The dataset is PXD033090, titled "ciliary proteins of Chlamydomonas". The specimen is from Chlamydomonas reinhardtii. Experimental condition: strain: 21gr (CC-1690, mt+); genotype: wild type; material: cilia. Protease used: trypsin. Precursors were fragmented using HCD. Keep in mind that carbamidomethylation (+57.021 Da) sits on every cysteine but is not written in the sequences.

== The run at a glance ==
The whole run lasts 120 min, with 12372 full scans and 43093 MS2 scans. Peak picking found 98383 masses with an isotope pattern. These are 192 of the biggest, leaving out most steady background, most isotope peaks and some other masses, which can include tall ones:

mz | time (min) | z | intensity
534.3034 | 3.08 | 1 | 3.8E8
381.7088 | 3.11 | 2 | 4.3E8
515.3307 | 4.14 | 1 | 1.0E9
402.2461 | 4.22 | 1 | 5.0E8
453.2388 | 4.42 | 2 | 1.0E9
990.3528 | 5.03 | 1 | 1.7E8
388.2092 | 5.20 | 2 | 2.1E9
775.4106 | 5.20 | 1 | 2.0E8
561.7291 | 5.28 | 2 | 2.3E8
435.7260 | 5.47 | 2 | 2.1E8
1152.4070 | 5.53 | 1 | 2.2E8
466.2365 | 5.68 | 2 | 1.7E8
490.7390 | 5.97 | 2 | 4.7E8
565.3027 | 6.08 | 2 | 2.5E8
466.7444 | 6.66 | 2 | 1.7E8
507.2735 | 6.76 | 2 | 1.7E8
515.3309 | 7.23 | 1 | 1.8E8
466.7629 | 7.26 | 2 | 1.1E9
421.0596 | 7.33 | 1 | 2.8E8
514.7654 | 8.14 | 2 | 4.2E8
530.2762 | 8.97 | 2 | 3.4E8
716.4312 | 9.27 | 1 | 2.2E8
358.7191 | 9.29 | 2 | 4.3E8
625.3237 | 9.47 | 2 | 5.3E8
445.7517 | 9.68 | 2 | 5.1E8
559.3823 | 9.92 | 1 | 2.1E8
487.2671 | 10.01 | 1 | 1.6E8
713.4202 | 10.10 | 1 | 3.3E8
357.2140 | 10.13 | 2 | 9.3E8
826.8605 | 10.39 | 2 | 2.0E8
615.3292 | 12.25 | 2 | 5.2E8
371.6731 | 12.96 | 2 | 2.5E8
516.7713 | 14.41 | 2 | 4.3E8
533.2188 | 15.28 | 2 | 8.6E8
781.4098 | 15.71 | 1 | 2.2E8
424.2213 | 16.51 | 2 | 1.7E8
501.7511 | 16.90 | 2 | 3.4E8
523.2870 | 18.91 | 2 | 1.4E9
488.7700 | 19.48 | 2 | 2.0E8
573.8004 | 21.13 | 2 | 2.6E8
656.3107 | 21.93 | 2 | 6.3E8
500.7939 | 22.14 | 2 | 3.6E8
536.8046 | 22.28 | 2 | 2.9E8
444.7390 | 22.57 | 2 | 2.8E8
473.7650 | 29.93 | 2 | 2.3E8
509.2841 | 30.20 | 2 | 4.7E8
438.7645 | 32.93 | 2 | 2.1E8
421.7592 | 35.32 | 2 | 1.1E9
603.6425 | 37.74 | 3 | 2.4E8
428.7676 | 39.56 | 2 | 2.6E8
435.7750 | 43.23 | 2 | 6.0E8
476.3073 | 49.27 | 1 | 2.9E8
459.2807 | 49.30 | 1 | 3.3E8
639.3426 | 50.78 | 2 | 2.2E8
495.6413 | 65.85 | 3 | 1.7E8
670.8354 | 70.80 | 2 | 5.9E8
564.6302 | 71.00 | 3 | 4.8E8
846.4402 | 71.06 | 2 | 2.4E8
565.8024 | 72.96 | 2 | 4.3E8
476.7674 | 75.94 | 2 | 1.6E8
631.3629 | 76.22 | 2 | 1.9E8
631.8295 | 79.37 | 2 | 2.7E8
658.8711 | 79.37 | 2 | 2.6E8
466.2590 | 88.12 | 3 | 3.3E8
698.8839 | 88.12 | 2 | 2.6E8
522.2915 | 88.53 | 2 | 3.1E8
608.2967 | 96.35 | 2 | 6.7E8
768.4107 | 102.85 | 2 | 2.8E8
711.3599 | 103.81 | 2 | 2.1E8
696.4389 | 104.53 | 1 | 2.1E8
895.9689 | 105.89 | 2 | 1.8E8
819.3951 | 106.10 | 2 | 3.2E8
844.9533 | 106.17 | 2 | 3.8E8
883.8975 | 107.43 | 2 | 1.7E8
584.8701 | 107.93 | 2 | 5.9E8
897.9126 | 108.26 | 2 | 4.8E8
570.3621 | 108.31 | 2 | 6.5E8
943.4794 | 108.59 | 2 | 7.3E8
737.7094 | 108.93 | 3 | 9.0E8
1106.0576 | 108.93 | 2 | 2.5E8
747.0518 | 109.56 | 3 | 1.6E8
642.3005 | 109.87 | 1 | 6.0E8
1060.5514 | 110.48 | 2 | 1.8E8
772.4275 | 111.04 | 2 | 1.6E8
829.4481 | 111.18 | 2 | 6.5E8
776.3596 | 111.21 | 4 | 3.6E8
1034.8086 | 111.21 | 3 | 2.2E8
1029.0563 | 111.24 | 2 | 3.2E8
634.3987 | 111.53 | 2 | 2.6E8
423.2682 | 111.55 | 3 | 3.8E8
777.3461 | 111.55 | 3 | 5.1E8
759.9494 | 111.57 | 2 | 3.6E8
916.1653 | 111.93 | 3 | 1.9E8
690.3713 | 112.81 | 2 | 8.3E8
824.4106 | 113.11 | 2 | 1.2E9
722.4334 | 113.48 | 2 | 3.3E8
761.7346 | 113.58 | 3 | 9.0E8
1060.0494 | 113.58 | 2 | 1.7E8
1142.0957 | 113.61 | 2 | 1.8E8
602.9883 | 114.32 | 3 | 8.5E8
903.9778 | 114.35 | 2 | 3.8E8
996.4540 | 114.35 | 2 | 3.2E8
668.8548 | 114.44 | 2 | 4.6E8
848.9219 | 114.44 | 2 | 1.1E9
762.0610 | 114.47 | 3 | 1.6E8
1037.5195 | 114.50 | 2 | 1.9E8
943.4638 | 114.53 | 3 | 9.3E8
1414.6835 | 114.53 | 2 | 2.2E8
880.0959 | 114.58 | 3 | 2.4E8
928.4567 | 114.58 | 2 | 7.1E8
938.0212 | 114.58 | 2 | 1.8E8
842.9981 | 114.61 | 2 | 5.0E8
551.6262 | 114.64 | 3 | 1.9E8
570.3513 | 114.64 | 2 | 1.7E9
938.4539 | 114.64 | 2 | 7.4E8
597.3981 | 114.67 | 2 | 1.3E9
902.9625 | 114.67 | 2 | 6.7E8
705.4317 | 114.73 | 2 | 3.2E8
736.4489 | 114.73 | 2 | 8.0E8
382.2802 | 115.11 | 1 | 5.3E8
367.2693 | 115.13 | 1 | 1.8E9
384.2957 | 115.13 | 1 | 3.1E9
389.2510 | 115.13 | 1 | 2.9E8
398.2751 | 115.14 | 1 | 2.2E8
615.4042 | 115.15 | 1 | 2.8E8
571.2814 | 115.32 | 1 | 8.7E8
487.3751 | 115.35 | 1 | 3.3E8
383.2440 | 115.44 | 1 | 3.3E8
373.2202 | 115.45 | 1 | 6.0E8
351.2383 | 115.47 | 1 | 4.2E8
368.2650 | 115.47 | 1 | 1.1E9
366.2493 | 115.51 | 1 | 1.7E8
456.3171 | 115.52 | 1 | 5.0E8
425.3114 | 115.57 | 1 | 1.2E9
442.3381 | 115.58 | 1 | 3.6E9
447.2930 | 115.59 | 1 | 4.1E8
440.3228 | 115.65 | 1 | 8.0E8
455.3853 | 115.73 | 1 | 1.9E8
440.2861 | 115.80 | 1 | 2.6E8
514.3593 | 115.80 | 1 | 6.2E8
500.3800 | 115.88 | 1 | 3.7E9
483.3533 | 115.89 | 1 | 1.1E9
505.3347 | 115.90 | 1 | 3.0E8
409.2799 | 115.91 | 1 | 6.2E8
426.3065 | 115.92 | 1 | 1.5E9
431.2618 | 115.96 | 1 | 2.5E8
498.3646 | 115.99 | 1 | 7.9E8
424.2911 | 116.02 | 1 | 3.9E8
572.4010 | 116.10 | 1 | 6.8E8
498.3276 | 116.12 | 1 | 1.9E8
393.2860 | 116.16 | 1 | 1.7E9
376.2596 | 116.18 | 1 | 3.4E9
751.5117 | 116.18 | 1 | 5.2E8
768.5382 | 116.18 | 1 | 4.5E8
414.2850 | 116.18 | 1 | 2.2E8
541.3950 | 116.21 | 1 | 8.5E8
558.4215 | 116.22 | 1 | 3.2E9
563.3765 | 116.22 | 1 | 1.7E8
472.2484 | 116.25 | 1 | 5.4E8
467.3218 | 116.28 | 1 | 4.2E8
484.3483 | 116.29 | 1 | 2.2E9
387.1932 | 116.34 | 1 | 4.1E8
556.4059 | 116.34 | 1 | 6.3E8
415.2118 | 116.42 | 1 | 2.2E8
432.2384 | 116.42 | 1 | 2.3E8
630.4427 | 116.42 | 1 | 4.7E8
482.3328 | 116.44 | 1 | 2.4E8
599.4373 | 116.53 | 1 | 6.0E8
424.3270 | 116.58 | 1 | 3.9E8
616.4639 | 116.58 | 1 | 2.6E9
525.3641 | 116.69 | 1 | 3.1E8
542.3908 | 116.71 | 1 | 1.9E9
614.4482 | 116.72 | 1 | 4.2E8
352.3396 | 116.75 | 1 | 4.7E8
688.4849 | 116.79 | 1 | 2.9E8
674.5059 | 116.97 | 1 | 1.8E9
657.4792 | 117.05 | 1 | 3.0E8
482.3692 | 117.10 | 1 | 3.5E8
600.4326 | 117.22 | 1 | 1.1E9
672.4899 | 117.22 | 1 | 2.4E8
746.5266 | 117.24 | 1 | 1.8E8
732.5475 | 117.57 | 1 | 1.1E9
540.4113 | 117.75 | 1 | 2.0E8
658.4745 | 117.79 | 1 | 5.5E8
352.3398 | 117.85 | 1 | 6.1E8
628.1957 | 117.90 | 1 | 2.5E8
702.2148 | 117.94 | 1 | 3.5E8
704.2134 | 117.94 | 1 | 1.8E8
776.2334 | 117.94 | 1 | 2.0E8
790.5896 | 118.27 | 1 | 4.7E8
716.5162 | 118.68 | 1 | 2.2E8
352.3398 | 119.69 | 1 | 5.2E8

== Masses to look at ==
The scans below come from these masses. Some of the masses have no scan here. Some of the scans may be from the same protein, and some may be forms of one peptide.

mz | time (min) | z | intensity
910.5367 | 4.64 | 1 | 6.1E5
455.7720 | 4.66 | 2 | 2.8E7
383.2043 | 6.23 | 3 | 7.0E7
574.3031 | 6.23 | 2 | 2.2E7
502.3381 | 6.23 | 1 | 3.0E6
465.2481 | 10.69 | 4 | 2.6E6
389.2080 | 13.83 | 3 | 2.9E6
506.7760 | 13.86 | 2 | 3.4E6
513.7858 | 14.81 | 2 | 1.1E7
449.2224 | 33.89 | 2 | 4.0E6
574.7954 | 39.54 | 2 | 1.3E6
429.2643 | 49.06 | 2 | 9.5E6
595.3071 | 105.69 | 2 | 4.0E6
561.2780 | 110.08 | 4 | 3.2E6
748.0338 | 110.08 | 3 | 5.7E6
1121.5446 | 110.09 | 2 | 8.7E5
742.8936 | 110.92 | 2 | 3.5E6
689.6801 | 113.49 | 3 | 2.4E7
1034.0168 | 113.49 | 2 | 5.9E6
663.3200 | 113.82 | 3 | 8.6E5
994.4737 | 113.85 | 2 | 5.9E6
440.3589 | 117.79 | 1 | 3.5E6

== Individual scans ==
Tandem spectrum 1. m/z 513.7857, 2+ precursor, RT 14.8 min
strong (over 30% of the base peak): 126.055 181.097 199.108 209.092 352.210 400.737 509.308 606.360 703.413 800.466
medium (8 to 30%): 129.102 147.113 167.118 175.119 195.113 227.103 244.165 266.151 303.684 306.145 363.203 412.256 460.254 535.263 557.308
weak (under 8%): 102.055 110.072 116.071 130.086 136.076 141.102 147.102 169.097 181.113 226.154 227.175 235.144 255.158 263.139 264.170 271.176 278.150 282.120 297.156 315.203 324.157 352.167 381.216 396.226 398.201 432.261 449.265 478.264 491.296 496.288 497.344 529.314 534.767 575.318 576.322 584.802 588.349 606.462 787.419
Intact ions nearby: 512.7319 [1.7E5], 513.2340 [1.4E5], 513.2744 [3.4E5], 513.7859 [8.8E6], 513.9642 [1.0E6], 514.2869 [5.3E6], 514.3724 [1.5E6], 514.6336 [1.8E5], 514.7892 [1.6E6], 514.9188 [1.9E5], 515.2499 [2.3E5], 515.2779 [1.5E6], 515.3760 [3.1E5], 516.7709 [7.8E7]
Labelled peaks: y1 +K = 147.11 | y2 +P = 244.17 | y3 +A = 315.20 | y4 +P = 412.26 | y5 +P = 509.31 | y5++ = 255.16 | y6 +P = 606.36 | y6++ = 303.68 | y7 +P = 703.41 | y7++ = 352.21 | y8 +P = 800.47 | y8++ = 400.74 | y9++ +P = 449.27 | b2 +EP = 227.10 | b3 +P = 324.16 | y1-H2O = 129.10 | y1-NH3 = 130.09 | y2-H2O = 226.15 | b2-H2O = 209.09 | b3-H2O = 306.15 | a1 = 102.06 | a2 = 199.11 | int. PA-CO = 141.10 | int. PP-CO = 167.12 | int. PA = 169.10 | int. PP = 195.11 | int. PPA = 266.15 | int. PPPA = 363.20 | int. PPPPA = 460.25 | int. PPPPPA = 557.31
Match: EPPPPPPAPK
Assignment confidence: 99%
Close rivals: none
From: Flagellar radial spoke protein 1 (RSP1, Q27YU0)

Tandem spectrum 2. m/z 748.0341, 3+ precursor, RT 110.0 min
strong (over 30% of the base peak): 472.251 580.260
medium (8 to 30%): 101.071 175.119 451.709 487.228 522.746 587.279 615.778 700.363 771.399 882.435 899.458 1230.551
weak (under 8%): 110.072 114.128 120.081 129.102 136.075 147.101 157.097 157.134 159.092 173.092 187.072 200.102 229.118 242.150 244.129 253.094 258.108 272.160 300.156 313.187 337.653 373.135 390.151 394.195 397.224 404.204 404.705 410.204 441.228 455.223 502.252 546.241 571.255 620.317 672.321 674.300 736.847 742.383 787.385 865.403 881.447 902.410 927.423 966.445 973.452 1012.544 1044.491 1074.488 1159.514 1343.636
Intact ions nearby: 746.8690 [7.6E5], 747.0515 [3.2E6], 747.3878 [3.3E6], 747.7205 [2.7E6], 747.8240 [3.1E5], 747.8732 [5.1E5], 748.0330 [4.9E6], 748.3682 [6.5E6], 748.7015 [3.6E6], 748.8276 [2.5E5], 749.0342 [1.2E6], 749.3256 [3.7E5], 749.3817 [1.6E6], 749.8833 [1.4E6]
Labelled peaks: y1 +R = 175.12 | y4 +PAE = 472.25 | y5 +D = 587.28 | y6 +I = 700.36 | y7 +A = 771.40 | y8 +Q = 899.46 | y9 +I = 1012.54 | b2 +DH = 253.09 | b3 +H = 390.15 | b5 +GV = 546.24 | b6 +Q = 674.30 | b6++ = 337.65 | b7 +L = 787.39 | b7++ = 394.20 | b8 +D = 902.41 | b8++ = 451.71 | b9 +A = 973.45 | b9++ = 487.23 | b10 +A = 1044.49 | b10++ = 522.75 | b11 +D = 1159.51 | b11++ = 580.26 | b12 +A = 1230.55 | b12++ = 615.78 | b13 +I = 1343.64 | b13++ = 672.32 | y4-NH3 = 455.22 | y8-H2O = 881.45 | y8-NH3 = 882.44 | y8-H2O++ = 441.23 | b11-H2O++ = 571.26 | int. GV-CO = 129.10 | int. GV = 157.10 | int. DA = 187.07 | int. QA = 200.10 | int. LD = 229.12 | int. QL = 242.15 | int. DAA = 258.11 | int. LDA = 300.16 | int. AIQ = 313.19 | int. DAAD = 373.14 | imm. Q = 101.07 | imm. H = 110.07
Match: DHHGVQLDAADAIQAIDPAER
Assignment confidence: 99%
Close rivals: none
From: Flagellar radial spoke protein 1 (RSP1, Q27YU0)

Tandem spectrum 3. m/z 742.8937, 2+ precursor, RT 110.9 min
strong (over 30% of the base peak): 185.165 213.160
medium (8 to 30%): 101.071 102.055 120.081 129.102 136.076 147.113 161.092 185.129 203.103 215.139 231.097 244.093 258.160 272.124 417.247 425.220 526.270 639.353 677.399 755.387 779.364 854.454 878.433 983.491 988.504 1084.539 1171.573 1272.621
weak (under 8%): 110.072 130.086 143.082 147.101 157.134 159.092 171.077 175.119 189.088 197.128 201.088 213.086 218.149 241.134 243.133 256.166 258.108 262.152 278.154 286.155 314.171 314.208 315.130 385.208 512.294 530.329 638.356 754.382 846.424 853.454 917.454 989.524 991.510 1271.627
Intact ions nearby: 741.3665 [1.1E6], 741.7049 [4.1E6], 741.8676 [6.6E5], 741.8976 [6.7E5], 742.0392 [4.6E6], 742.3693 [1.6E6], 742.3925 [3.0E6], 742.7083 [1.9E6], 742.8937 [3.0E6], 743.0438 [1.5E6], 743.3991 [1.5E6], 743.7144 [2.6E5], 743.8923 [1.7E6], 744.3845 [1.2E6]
Labelled peaks: y1 +K = 147.11 | y2 +M = 278.15 | y3 +F = 425.22 | y4 +T = 526.27 | y5 +I = 639.35 | y6 +D = 754.38 | y7 +V = 853.45 | y11 = 1271.63 | b2 +VI = 213.16 | b3 +T = 314.21 | y1-H2O = 129.10 | y1-NH3 = 130.09 | a2 = 185.17 | imm. E = 102.06 | imm. F = 120.08 | y6 13C = 755.39 | y7 13C = 854.45 | y11 13C = 1272.62
Match: VITSTEVDITFMK picked at isotope +1
Assignment confidence: 99%
Close rivals: none
From: Uncharacterized protein (CHLRE_02g147100v5, A8J0Z0)

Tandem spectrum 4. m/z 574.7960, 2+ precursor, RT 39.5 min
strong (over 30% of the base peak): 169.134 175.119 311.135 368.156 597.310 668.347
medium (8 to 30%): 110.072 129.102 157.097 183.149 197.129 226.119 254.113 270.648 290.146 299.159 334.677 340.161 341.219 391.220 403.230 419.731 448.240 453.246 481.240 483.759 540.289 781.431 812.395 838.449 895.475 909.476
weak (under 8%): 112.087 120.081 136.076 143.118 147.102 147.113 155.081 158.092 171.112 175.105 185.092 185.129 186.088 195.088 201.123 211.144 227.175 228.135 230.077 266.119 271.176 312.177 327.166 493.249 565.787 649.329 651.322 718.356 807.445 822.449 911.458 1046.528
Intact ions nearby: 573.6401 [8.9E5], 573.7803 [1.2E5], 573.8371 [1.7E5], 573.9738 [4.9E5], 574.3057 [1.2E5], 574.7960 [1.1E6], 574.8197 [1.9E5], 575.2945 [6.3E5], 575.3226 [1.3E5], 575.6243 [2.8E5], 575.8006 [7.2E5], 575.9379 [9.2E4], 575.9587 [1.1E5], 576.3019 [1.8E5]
Labelled peaks: y1 +R = 175.12 | y2 +D = 290.15 | y3 +L = 403.23 | y4 +H = 540.29 | y5 +G = 597.31 | y6 +A = 668.35 | y6++ = 334.68 | y7 +L = 781.43 | y7++ = 391.22 | y8 +G = 838.45 | y8++ = 419.73 | y9 +G = 895.48 | y9++ = 448.24 | y10++ +A = 483.76 | b3 +[Gln->pyro-Glu]-QAA = 254.11 | b4 +G = 311.14 | b5 +G = 368.16 | b6 +L = 481.24 | y1-NH3 = 158.09 | y6-NH3 = 651.32 | a2 = 155.08 | a3 = 226.12 | a5 = 340.16 | a6 = 453.25 | precursor-H2O++ = 565.79 | int. GL-CO = 143.12 | int. GL = 171.11 | int. LA = 185.13 | int. AGG = 186.09 | int. GH = 195.09 | int. GGL = 228.14 | imm. H = 110.07 | imm. R-NH3 = 112.09
Match: [Gln->pyro-Glu]-QAAGGLAGHLDR
Assignment confidence: 99%
Close rivals: none
From: Uncharacterized protein (CHLRE_02g147100v5, A8J0Z0)

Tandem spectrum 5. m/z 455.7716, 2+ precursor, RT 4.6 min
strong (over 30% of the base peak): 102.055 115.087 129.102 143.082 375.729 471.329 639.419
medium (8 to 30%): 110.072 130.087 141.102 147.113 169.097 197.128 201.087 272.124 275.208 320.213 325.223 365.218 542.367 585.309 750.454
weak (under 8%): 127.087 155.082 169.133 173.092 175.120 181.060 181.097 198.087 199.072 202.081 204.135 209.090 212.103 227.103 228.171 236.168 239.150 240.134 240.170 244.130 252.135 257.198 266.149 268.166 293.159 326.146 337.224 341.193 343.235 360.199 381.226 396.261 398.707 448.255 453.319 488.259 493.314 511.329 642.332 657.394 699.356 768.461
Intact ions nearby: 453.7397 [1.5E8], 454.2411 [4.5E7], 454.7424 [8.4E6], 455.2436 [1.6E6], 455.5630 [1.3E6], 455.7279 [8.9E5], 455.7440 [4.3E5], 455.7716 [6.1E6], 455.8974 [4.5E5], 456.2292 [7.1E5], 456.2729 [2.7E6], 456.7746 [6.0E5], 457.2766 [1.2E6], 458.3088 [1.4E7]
Labelled peaks: y1 +K = 147.11 | y2 +K = 275.21 | y4 +PV = 471.33 | y4++ = 236.17 | y5 +A = 542.37 | y6 +P = 639.42 | y6++ = 320.21 | y7 +E = 768.46 | b2 +AA = 143.08 | b3 +E = 272.12 | y1-H2O = 129.10 | y1-NH3 = 130.09 | y2-H2O = 257.20 | y4-H2O = 453.32 | y7-H2O = 750.45 | y7-H2O++ = 375.73 | a2 = 115.09 | a3 = 244.13 | int. PA-CO = 141.10 | int. PA = 169.10 | int. PV-CO = 169.13 | int. AE-CO = 173.09 | int. PV = 197.13 | int. AE = 201.09 | int. EP = 227.10 | int. VK = 228.17 | int. PAP = 266.15 | int. APV = 268.17 | int. PVK = 325.22 | int. PAPV = 365.22 | int. APVK = 396.26 | int. PAPVK = 493.31 | imm. E = 102.06
Match: AAEPAPVKK
Assignment confidence: 99%
Close rivals: none
From: Flagellar radial spoke protein 1 (RSP1, Q27YU0)

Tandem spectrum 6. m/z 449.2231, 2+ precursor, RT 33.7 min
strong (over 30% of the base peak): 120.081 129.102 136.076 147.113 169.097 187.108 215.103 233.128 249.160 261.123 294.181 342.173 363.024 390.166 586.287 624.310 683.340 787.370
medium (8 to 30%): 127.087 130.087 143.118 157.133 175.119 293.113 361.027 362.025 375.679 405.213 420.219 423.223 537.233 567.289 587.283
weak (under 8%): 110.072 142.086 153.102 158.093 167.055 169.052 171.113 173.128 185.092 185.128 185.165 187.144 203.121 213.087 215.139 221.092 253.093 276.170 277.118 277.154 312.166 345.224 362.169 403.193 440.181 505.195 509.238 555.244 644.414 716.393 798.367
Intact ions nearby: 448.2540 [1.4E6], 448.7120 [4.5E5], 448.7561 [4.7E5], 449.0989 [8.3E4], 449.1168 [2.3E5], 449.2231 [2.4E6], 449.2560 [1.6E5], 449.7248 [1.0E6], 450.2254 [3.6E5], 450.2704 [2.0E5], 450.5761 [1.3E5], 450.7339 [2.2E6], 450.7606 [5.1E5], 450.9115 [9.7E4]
Labelled peaks: y1 +K = 147.11 | y2 +F = 294.18 | y3 +E = 423.22 | y4 +Y = 586.29 | y5 +P = 683.34 | y5++ = 342.17 | y6 +D = 798.37 | b2 +VD = 215.10 | y1-H2O = 129.10 | y1-NH3 = 130.09 | y2-H2O = 276.17 | y2-NH3 = 277.15 | y3-H2O = 405.21 | a2 = 187.11 | int. DP-CO = 185.09 | int. DP = 213.09 | int. PY-CO = 233.13 | int. PY = 261.12 | int. EF = 277.12 | int. YE = 293.11 | int. PYE = 390.17 | int. YEF = 440.18 | int. DPYE = 505.20 | int. PYEF = 537.23 | imm. F = 120.08 | imm. Y = 136.08
Match: VDPYEFK
Assignment confidence: 99%
Close rivals: none
From: Flagellar radial spoke protein 1 (RSP1, Q27YU0)

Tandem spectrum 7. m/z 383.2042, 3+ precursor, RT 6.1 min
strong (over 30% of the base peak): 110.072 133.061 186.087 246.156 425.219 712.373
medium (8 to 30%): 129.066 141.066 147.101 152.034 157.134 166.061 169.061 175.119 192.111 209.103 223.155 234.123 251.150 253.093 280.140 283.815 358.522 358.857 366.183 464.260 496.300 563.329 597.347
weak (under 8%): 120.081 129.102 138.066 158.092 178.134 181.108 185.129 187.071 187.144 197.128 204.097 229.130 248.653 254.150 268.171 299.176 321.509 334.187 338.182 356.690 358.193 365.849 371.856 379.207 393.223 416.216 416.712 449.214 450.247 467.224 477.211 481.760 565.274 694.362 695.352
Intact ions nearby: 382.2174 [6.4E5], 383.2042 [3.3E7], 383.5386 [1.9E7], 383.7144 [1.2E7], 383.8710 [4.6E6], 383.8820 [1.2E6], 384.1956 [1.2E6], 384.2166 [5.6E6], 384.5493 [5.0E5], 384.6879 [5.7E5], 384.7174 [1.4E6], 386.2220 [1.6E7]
Labelled peaks: y1 +R = 175.12 | y2 +A = 246.16 | y3++ +H = 192.11 | y4 +L = 496.30 | y4++ = 248.65 | y5 +T = 597.35 | y6 +D = 712.37 | y6++ = 356.69 | y7++ +H = 425.22 | y7+++ = 283.82 | y8++ +L = 481.76 | y8+++ = 321.51 | b2 +GQ = 186.09 | y2-NH3 = 229.13 | y6-H2O = 694.36 | y6-NH3 = 695.35 | y7-H2O++ = 416.22 | b2-NH3 = 169.06 | a2 = 158.09 | int. HA-CO = 181.11 | int. HA = 209.10 | int. LH-CO = 223.16 | int. LH = 251.15 | int. HD = 253.09 | int. QLH = 379.21 | int. LHDT = 467.22 | imm. H = 110.07
Match: GQLHDTLHAR
Assignment confidence: 99%
Close rivals: none
From: Flagellar radial spoke protein 1 (RSP1, Q27YU0)

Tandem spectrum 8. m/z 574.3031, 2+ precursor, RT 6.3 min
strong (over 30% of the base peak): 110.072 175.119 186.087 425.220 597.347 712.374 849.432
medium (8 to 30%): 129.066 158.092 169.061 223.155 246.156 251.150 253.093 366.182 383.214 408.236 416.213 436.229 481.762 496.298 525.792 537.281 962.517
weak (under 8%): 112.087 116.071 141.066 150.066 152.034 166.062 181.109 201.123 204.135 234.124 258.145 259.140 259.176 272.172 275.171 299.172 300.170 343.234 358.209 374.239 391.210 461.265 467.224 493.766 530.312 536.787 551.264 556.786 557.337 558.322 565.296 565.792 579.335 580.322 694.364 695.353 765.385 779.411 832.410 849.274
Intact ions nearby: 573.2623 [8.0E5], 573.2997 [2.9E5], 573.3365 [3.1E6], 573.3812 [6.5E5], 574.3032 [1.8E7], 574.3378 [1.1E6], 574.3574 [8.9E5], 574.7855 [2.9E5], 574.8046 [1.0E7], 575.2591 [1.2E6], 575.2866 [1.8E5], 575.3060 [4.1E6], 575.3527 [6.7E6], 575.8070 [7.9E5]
The same neutral mass as scan 7, in a different charge state and at about the same time. Shared peaks include that scan's b2, y1, y2, y4, y5, y6, y7++ and y8++.
Labelled peaks: y1 +R = 175.12 | y2 +A = 246.16 | y3 +H = 383.21 | y4 +L = 496.30 | y5 +T = 597.35 | y6 +D = 712.37 | y7 +H = 849.43 | y7++ = 425.22 | y8 +L = 962.52 | y8++ = 481.76 | b2 +GQ = 186.09 | b3 +L = 299.17 | b4 +H = 436.23 | b7 +DTL = 765.39 | y5-H2O = 579.34 | y5-NH3 = 580.32 | y6-H2O = 694.36 | y6-NH3 = 695.35 | y7-NH3 = 832.41 | y7-H2O++ = 416.21 | y9-H2O++ = 536.79 | y9-NH3++ = 537.28 | b2-NH3 = 169.06 | a2 = 158.09 | a4 = 408.24 | precursor-H2O++ = 565.30 | precursor-NH3++ = 565.79 | int. LH-CO = 223.16 | int. LH = 251.15 | int. HD = 253.09 | int. LHDT = 467.22 | imm. H = 110.07 | imm. R-NH3 = 112.09
Match: GQLHDTLHAR
Assignment confidence: 99%
Close rivals: none
From: Flagellar radial spoke protein 1 (RSP1, Q27YU0)

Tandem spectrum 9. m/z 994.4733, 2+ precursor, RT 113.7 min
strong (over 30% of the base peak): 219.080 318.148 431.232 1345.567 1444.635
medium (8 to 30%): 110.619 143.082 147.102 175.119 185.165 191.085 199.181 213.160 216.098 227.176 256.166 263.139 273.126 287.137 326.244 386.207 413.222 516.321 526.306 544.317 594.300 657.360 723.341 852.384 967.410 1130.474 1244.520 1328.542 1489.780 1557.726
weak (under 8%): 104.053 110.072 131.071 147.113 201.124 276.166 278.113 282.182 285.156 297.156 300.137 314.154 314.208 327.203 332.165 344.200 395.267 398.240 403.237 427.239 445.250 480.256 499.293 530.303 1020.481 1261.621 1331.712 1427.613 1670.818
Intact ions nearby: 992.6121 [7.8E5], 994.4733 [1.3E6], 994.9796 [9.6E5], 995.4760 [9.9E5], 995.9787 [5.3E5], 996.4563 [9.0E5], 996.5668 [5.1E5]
Labelled peaks: y1 +R = 175.12 | y2 +T = 276.17 | y4 +GF = 480.26 | y5 +N = 594.30 | y6 +E = 723.34 | y7 +E = 852.38 | y8 +D = 967.41 | y9 +Y = 1130.47 | y10 +N = 1244.52 | y11 +T = 1345.57 | y12 +V = 1444.64 | y13 +L = 1557.73 | b2 +SM = 219.08 | b3 +V = 318.15 | b4 +L = 431.23 | b5 +L = 544.32 | y11-NH3 = 1328.54 | y12-NH3 = 1427.61 | b3-H2O = 300.14 | b4-H2O = 413.22 | b5-H2O = 526.31 | a2 = 191.09 | a4 = 403.24 | a5 = 516.32 | int. VL-CO = 185.17 | int. LL-CO = 199.18 | int. VT = 201.12 | int. VL = 213.16 | int. TN = 216.10 | int. LL = 227.18 | int. NY = 278.11 | int. LVT = 314.21 | int. VLL = 326.24 | int. MVL = 344.20 | imm. M = 104.05
Match: SMVLLVTNYDEENGFTR
Assignment confidence: 99%
Close rivals: none
From: Flagellar radial spoke protein 1 (RSP1, Q27YU0)

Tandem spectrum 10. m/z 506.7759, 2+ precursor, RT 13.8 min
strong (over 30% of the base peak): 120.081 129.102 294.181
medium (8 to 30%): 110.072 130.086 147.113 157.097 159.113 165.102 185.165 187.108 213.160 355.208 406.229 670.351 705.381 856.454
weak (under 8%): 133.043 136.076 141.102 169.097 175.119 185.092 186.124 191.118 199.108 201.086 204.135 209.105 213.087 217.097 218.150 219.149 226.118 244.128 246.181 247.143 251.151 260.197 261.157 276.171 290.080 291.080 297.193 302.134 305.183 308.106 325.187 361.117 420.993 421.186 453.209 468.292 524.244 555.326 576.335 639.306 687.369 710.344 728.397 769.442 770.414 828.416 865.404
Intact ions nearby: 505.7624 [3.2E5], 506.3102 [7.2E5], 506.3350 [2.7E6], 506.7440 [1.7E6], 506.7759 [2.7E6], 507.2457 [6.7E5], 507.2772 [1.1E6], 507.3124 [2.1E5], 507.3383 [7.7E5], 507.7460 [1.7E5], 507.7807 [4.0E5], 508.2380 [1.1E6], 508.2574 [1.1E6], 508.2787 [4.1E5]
Labelled peaks: y1 +K = 147.11 | y2 +A = 218.15 | y3 +H = 355.21 | y4 +L = 468.29 | y5 +S = 555.33 | y6 +D = 670.35 | y8 +SV = 856.45 | b2 +GV = 157.10 | b3 +S = 244.13 | y1-NH3 = 130.09 | b3-H2O = 226.12 | b4-H2O = 325.19 | a2 = 129.10 | int. VS-CO = 159.11 | int. VS-H2O = 169.10 | int. VS = 187.11 | int. HA = 209.11 | int. LH = 251.15 | int. SVD = 302.13 | int. DSLH = 453.21 | imm. H = 110.07
Match: GVSVDSLHAK
Assignment confidence: 99%
Close rivals: none
From: Uncharacterized protein (CHLRE_02g147100v5, A8J0Z0)
Likely co-fragmented peptide: FCEAVTTGK/2 at m/z 506.74, with y2 = 204.14 | y3 = 305.18 | b2 = 308.11 | y4 = 406.23 | y6 = 576.34 | y7 = 705.38 | y8 = 865.40

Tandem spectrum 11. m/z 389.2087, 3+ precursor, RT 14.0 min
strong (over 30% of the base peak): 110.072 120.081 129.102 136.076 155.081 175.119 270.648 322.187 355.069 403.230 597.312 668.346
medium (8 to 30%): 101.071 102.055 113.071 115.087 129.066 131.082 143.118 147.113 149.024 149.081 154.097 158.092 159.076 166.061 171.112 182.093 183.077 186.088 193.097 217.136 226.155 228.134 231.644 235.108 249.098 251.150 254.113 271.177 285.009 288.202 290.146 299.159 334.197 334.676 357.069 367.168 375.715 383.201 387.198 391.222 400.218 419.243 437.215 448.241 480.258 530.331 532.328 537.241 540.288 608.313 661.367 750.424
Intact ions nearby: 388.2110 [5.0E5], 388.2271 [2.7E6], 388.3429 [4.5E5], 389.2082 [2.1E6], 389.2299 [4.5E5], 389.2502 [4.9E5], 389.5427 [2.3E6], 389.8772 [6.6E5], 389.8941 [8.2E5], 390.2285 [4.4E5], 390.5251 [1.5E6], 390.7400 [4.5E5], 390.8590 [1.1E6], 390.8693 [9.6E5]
Against scan 4, the neutral mass is about 17.03 Da heavier. Recurring here: scan 4's y2, y3, y4, y5, y6, y6++, y7++ and y9++.
Labelled peaks: y1 +R = 175.12 | y2 +D = 290.15 | y3 +L = 403.23 | y4 +H = 540.29 | y4++ = 270.65 | y5 +G = 597.31 | y5++ = 299.16 | y6 +A = 668.35 | y6++ = 334.68 | y7++ +L = 391.22 | y9++ +GG = 448.24 | y1-NH3 = 158.09 | b2-H2O = 182.09 | b2-NH3 = 183.08 | b3-NH3 = 254.11 | b6-H2O = 480.26 | b8-H2O = 608.31 | a1 = 101.07 | precursor-H2O+++ = 383.20 | int. AGG = 186.09 | int. GGL = 228.13 | imm. H = 110.07
Match: QAAGGLAGHLDR
Assignment confidence: 99%
Close rivals: none
From: Uncharacterized protein (CHLRE_02g147100v5, A8J0Z0)

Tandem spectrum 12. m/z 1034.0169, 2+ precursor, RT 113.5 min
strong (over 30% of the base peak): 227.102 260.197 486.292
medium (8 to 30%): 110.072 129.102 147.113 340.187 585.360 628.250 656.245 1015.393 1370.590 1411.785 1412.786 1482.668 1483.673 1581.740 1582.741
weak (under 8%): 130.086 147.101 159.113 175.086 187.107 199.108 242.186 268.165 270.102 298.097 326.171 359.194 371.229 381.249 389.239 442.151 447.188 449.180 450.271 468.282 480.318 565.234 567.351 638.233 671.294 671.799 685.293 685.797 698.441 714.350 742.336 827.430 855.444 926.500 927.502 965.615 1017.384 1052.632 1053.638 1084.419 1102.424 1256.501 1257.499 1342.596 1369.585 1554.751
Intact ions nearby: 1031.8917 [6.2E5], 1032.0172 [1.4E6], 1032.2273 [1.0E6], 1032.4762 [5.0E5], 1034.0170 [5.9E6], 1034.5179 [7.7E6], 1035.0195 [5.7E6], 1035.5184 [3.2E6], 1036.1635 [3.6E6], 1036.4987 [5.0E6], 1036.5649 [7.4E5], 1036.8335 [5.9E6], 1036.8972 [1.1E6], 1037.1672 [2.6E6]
Labelled peaks: y1 +K = 147.11 | y2 +L = 260.20 | y3 +E = 389.24 | y4 +P = 486.29 | y5 +V = 585.36 | y6 +I = 698.44 | y10 = 1052.63 | y13 +PFD = 1411.79 | b2 +SV = 187.11 | b6 = 656.25 | b9 +PFD = 1015.39 | b10 +S = 1102.42 | b12 +PG = 1256.50 | b13 +L = 1369.59 | b13++ = 685.29 | b14 +I = 1482.67 | b15 +V = 1581.74 | y1-H2O = 129.10 | y1-NH3 = 130.09 | y2-H2O = 242.19 | y3-H2O = 371.23 | y4-H2O = 468.28 | y5-H2O = 567.35 | b6-H2O = 638.23 | b10-H2O = 1084.42 | a2 = 159.11 | a6 = 628.25 | int. PE-CO = 199.11 | int. PE = 227.10 | int. PGL = 268.17 | int. CH-CO = 270.10 | int. CH = 298.10 | int. VPE = 326.17 | int. PEL = 340.19 | int. PGLI = 381.25 | int. PFDS = 447.19 | int. PGLIV = 480.32 | imm. H = 110.07 | y10 13C = 1053.64 | b12 13C = 1257.50 | b13 13C = 1370.59
Match: SVGDCHPFDSPGLIVPELK
Assignment confidence: 99%
Close rivals: none
From: Flagellar radial spoke protein 1 (RSP1, Q27YU0)

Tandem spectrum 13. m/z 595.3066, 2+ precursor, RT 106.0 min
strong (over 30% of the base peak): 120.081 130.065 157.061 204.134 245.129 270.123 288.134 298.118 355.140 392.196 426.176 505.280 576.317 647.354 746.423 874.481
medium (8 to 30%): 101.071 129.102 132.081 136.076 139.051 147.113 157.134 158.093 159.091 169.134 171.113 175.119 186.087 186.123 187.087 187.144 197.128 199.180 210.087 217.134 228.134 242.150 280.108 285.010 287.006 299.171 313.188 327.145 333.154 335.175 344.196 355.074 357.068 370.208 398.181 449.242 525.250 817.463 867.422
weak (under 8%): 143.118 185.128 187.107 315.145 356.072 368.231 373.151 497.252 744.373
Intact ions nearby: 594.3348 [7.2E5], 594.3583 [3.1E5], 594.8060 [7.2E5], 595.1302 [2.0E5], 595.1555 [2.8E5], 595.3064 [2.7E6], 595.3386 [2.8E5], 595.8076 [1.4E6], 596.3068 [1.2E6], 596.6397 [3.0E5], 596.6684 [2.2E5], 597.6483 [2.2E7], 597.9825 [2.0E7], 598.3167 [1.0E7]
Labelled peaks: y1 +K = 147.11 | y2 +G = 204.13 | b2 +NA = 186.09 | b3 +F = 333.15 | y1-H2O = 129.10 | y2-H2O = 186.12 | y2-NH3 = 187.11 | b3-H2O = 315.15 | a2 = 158.09 | imm. F = 120.08 | imm. Y = 136.08
Match: NAFIAFASYGK picked at isotope +1
Assignment confidence: 35%
Close rivals: none
From: Uncharacterized protein (CHLRE_02g147100v5, A8J0Z0), if the peptide is right

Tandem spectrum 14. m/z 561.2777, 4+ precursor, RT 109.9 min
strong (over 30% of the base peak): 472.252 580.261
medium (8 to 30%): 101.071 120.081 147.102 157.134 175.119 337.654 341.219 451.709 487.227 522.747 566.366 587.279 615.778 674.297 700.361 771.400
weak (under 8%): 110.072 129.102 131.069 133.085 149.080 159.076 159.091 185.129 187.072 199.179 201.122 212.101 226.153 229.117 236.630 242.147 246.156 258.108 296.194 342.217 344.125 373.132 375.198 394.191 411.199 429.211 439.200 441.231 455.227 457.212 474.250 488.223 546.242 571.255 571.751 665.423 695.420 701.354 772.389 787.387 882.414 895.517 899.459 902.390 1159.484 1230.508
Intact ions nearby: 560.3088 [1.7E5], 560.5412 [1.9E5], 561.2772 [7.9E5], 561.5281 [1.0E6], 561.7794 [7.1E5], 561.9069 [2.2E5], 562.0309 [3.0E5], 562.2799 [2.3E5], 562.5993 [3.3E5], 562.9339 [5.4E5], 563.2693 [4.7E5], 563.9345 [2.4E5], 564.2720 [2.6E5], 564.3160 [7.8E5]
The same neutral mass as scan 2, in a different charge state and at about the same time. Recurring here: that scan's b11++, b12++, y1, y4, y5, y6, y7 and y8.
Labelled peaks: y1 +R = 175.12 | y3 +AE = 375.20 | y4 +P = 472.25 | y4++ = 236.63 | y5 +D = 587.28 | y6 +I = 700.36 | y7 +A = 771.40 | y8 +Q = 899.46 | b5 = 546.24 | b6 +Q = 674.30 | b6++ = 337.65 | b7 +L = 787.39 | b8++ +D = 451.71 | b9++ +A = 487.23 | b10++ +A = 522.75 | b11++ +D = 580.26 | b12++ +A = 615.78 | y4-NH3 = 455.23 | y8-H2O++ = 441.23 | b11-H2O++ = 571.26 | b11-NH3++ = 571.75 | int. AI-CO = 157.13 | int. DA-CO = 159.08 | int. AI = 185.13 | int. DA = 187.07 | int. LD-CO = 201.12 | int. LD = 229.12 | int. DAA = 258.11 | int. VQL = 341.22 | imm. Q = 101.07 | imm. H = 110.07
Match: DHHGVQLDAADAIQAIDPAER
Assignment confidence: 99%
Close rivals: none
From: Flagellar radial spoke protein 1 (RSP1, Q27YU0)

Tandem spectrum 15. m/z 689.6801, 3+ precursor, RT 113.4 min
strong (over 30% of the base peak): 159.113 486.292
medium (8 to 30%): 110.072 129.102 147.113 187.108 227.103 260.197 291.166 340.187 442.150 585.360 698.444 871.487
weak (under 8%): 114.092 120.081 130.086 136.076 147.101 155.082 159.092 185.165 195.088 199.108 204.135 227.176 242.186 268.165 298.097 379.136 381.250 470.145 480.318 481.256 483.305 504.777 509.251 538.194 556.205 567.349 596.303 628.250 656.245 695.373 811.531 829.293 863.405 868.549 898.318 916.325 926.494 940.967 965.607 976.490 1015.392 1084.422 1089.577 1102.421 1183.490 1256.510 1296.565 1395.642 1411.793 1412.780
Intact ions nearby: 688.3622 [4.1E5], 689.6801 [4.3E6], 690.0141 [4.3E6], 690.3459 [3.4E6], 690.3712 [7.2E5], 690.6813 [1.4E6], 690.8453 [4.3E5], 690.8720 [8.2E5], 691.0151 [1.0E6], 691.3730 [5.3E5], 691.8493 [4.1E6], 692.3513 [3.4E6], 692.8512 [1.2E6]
Same neutral mass as scan 12, in a different charge state and at about the same time. Shared peaks include scan 12's b10, b12, y1, y2, y4, y5, y6 and y13.
Labelled peaks: y1 +K = 147.11 | y2 +L = 260.20 | y4 +PE = 486.29 | y5 +V = 585.36 | y6 +I = 698.44 | y7 +L = 811.53 | y8 +G = 868.55 | y9 +P = 965.61 | y9++ = 483.31 | y13 = 1411.79 | y17++ = 940.97 | b2 +SV = 187.11 | b6 = 656.25 | b9 +PFD = 1015.39 | b10 +S = 1102.42 | b12 +PG = 1256.51 | y1-H2O = 129.10 | y1-NH3 = 130.09 | y2-H2O = 242.19 | y5-H2O = 567.35 | b10-H2O = 1084.42 | a2 = 159.11 | a6 = 628.25 | int. PG = 155.08 | int. PE-CO = 199.11 | int. PE = 227.10 | int. LI = 227.18 | int. PGL = 268.17 | int. CH = 298.10 | int. PEL = 340.19 | int. PGLI = 381.25 | int. GDCH = 470.15 | int. PGLIV = 480.32 | imm. H = 110.07 | imm. F = 120.08
Match: SVGDCHPFDSPGLIVPELK
Assignment confidence: 99%
Close rivals: none
From: Flagellar radial spoke protein 1 (RSP1, Q27YU0)

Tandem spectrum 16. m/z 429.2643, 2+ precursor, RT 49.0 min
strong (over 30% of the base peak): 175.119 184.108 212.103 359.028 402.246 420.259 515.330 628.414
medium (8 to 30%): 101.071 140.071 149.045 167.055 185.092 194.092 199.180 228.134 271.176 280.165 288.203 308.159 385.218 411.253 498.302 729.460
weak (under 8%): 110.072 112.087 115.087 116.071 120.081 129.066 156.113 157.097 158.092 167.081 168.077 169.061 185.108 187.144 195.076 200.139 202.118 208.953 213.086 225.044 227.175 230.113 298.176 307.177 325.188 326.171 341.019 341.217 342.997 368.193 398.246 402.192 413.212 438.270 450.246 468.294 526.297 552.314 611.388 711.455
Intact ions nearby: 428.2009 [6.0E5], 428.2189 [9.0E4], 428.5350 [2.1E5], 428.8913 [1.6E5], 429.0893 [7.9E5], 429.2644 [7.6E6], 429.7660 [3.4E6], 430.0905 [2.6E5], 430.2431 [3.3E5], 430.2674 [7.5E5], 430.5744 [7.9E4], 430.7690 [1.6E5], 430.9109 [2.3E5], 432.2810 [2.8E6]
Labelled peaks: y1 +R = 175.12 | y2 +L = 288.20 | y3 +N = 402.25 | y4 +L = 515.33 | y5 +I = 628.41 | y6 +T = 729.46 | b2 +QT = 230.11 | y1-NH3 = 158.09 | y2-NH3 = 271.18 | y3-NH3 = 385.22 | y4-NH3 = 498.30 | y5-NH3 = 611.39 | y6-H2O = 711.46 | b2-H2O = 212.10 | b2-NH3 = 213.09 | b3-H2O = 325.19 | b3-NH3 = 326.17 | b4-H2O = 438.27 | b5-H2O = 552.31 | a1 = 101.07 | a2 = 202.12 | precursor-H2O++ = 420.26 | int. IL-CO = 199.18 | int. LN-CO = 200.14 | int. IL = 227.18 | int. LN = 228.13 | int. ILN = 341.22 | imm. R-NH3 = 112.09
Match: QTILNLR
Assignment confidence: 99%
Close rivals: none
From: Flagellar radial spoke protein 1 (RSP1, Q27YU0)

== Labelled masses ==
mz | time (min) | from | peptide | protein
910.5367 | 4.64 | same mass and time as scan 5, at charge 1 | AAEPAPVKK | RSP1
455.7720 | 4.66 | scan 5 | AAEPAPVKK | RSP1
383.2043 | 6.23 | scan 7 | GQLHDTLHAR | RSP1
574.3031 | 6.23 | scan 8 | GQLHDTLHAR | RSP1
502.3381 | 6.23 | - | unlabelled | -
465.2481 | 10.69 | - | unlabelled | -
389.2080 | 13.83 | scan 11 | QAAGGLAGHLDR | Uncharacterized protein (A8J0Z0)
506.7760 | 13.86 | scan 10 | GVSVDSLHAK | Uncharacterized protein (A8J0Z0)
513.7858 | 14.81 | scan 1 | EPPPPPPAPK | RSP1
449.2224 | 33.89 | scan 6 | VDPYEFK | RSP1
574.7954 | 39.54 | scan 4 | [Gln->pyro-Glu]-QAAGGLAGHLDR | Uncharacterized protein (A8J0Z0)
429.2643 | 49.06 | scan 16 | QTILNLR | RSP1
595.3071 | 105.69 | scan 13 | NAFIAFASYGK picked at isotope +1 (only a guess) | Uncharacterized protein (A8J0Z0), if the peptide is right
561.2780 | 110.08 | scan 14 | DHHGVQLDAADAIQAIDPAER | RSP1
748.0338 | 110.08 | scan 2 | DHHGVQLDAADAIQAIDPAER | RSP1
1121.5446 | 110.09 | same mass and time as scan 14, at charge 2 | DHHGVQLDAADAIQAIDPAER | RSP1
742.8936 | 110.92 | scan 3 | VITSTEVDITFMK picked at isotope +1 | Uncharacterized protein (A8J0Z0)
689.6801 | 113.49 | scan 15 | SVGDCHPFDSPGLIVPELK | RSP1
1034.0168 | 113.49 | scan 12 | SVGDCHPFDSPGLIVPELK | RSP1
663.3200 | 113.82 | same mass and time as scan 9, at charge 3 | SMVLLVTNYDEENGFTR | RSP1
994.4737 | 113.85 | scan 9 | SMVLLVTNYDEENGFTR | RSP1
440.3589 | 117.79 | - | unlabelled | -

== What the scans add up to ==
- Scans 1, 2, 5, 6, 7, 8, 9, 12, 14, 15 and 16: 8 peptides of Flagellar radial spoke protein 1 (RSP1, Q27YU0). These scans cover residues 42-51, 167-213, 233-241, 334-350 and 368-384 of its 814 residues.
- Scans 3, 4, 10 and 11: 3 peptides of Uncharacterized protein (CHLRE_02g147100v5, A8J0Z0). These scans cover residues 43-55, 81-90 and 130-141 of its 151 residues. Scan 13 may belong here too.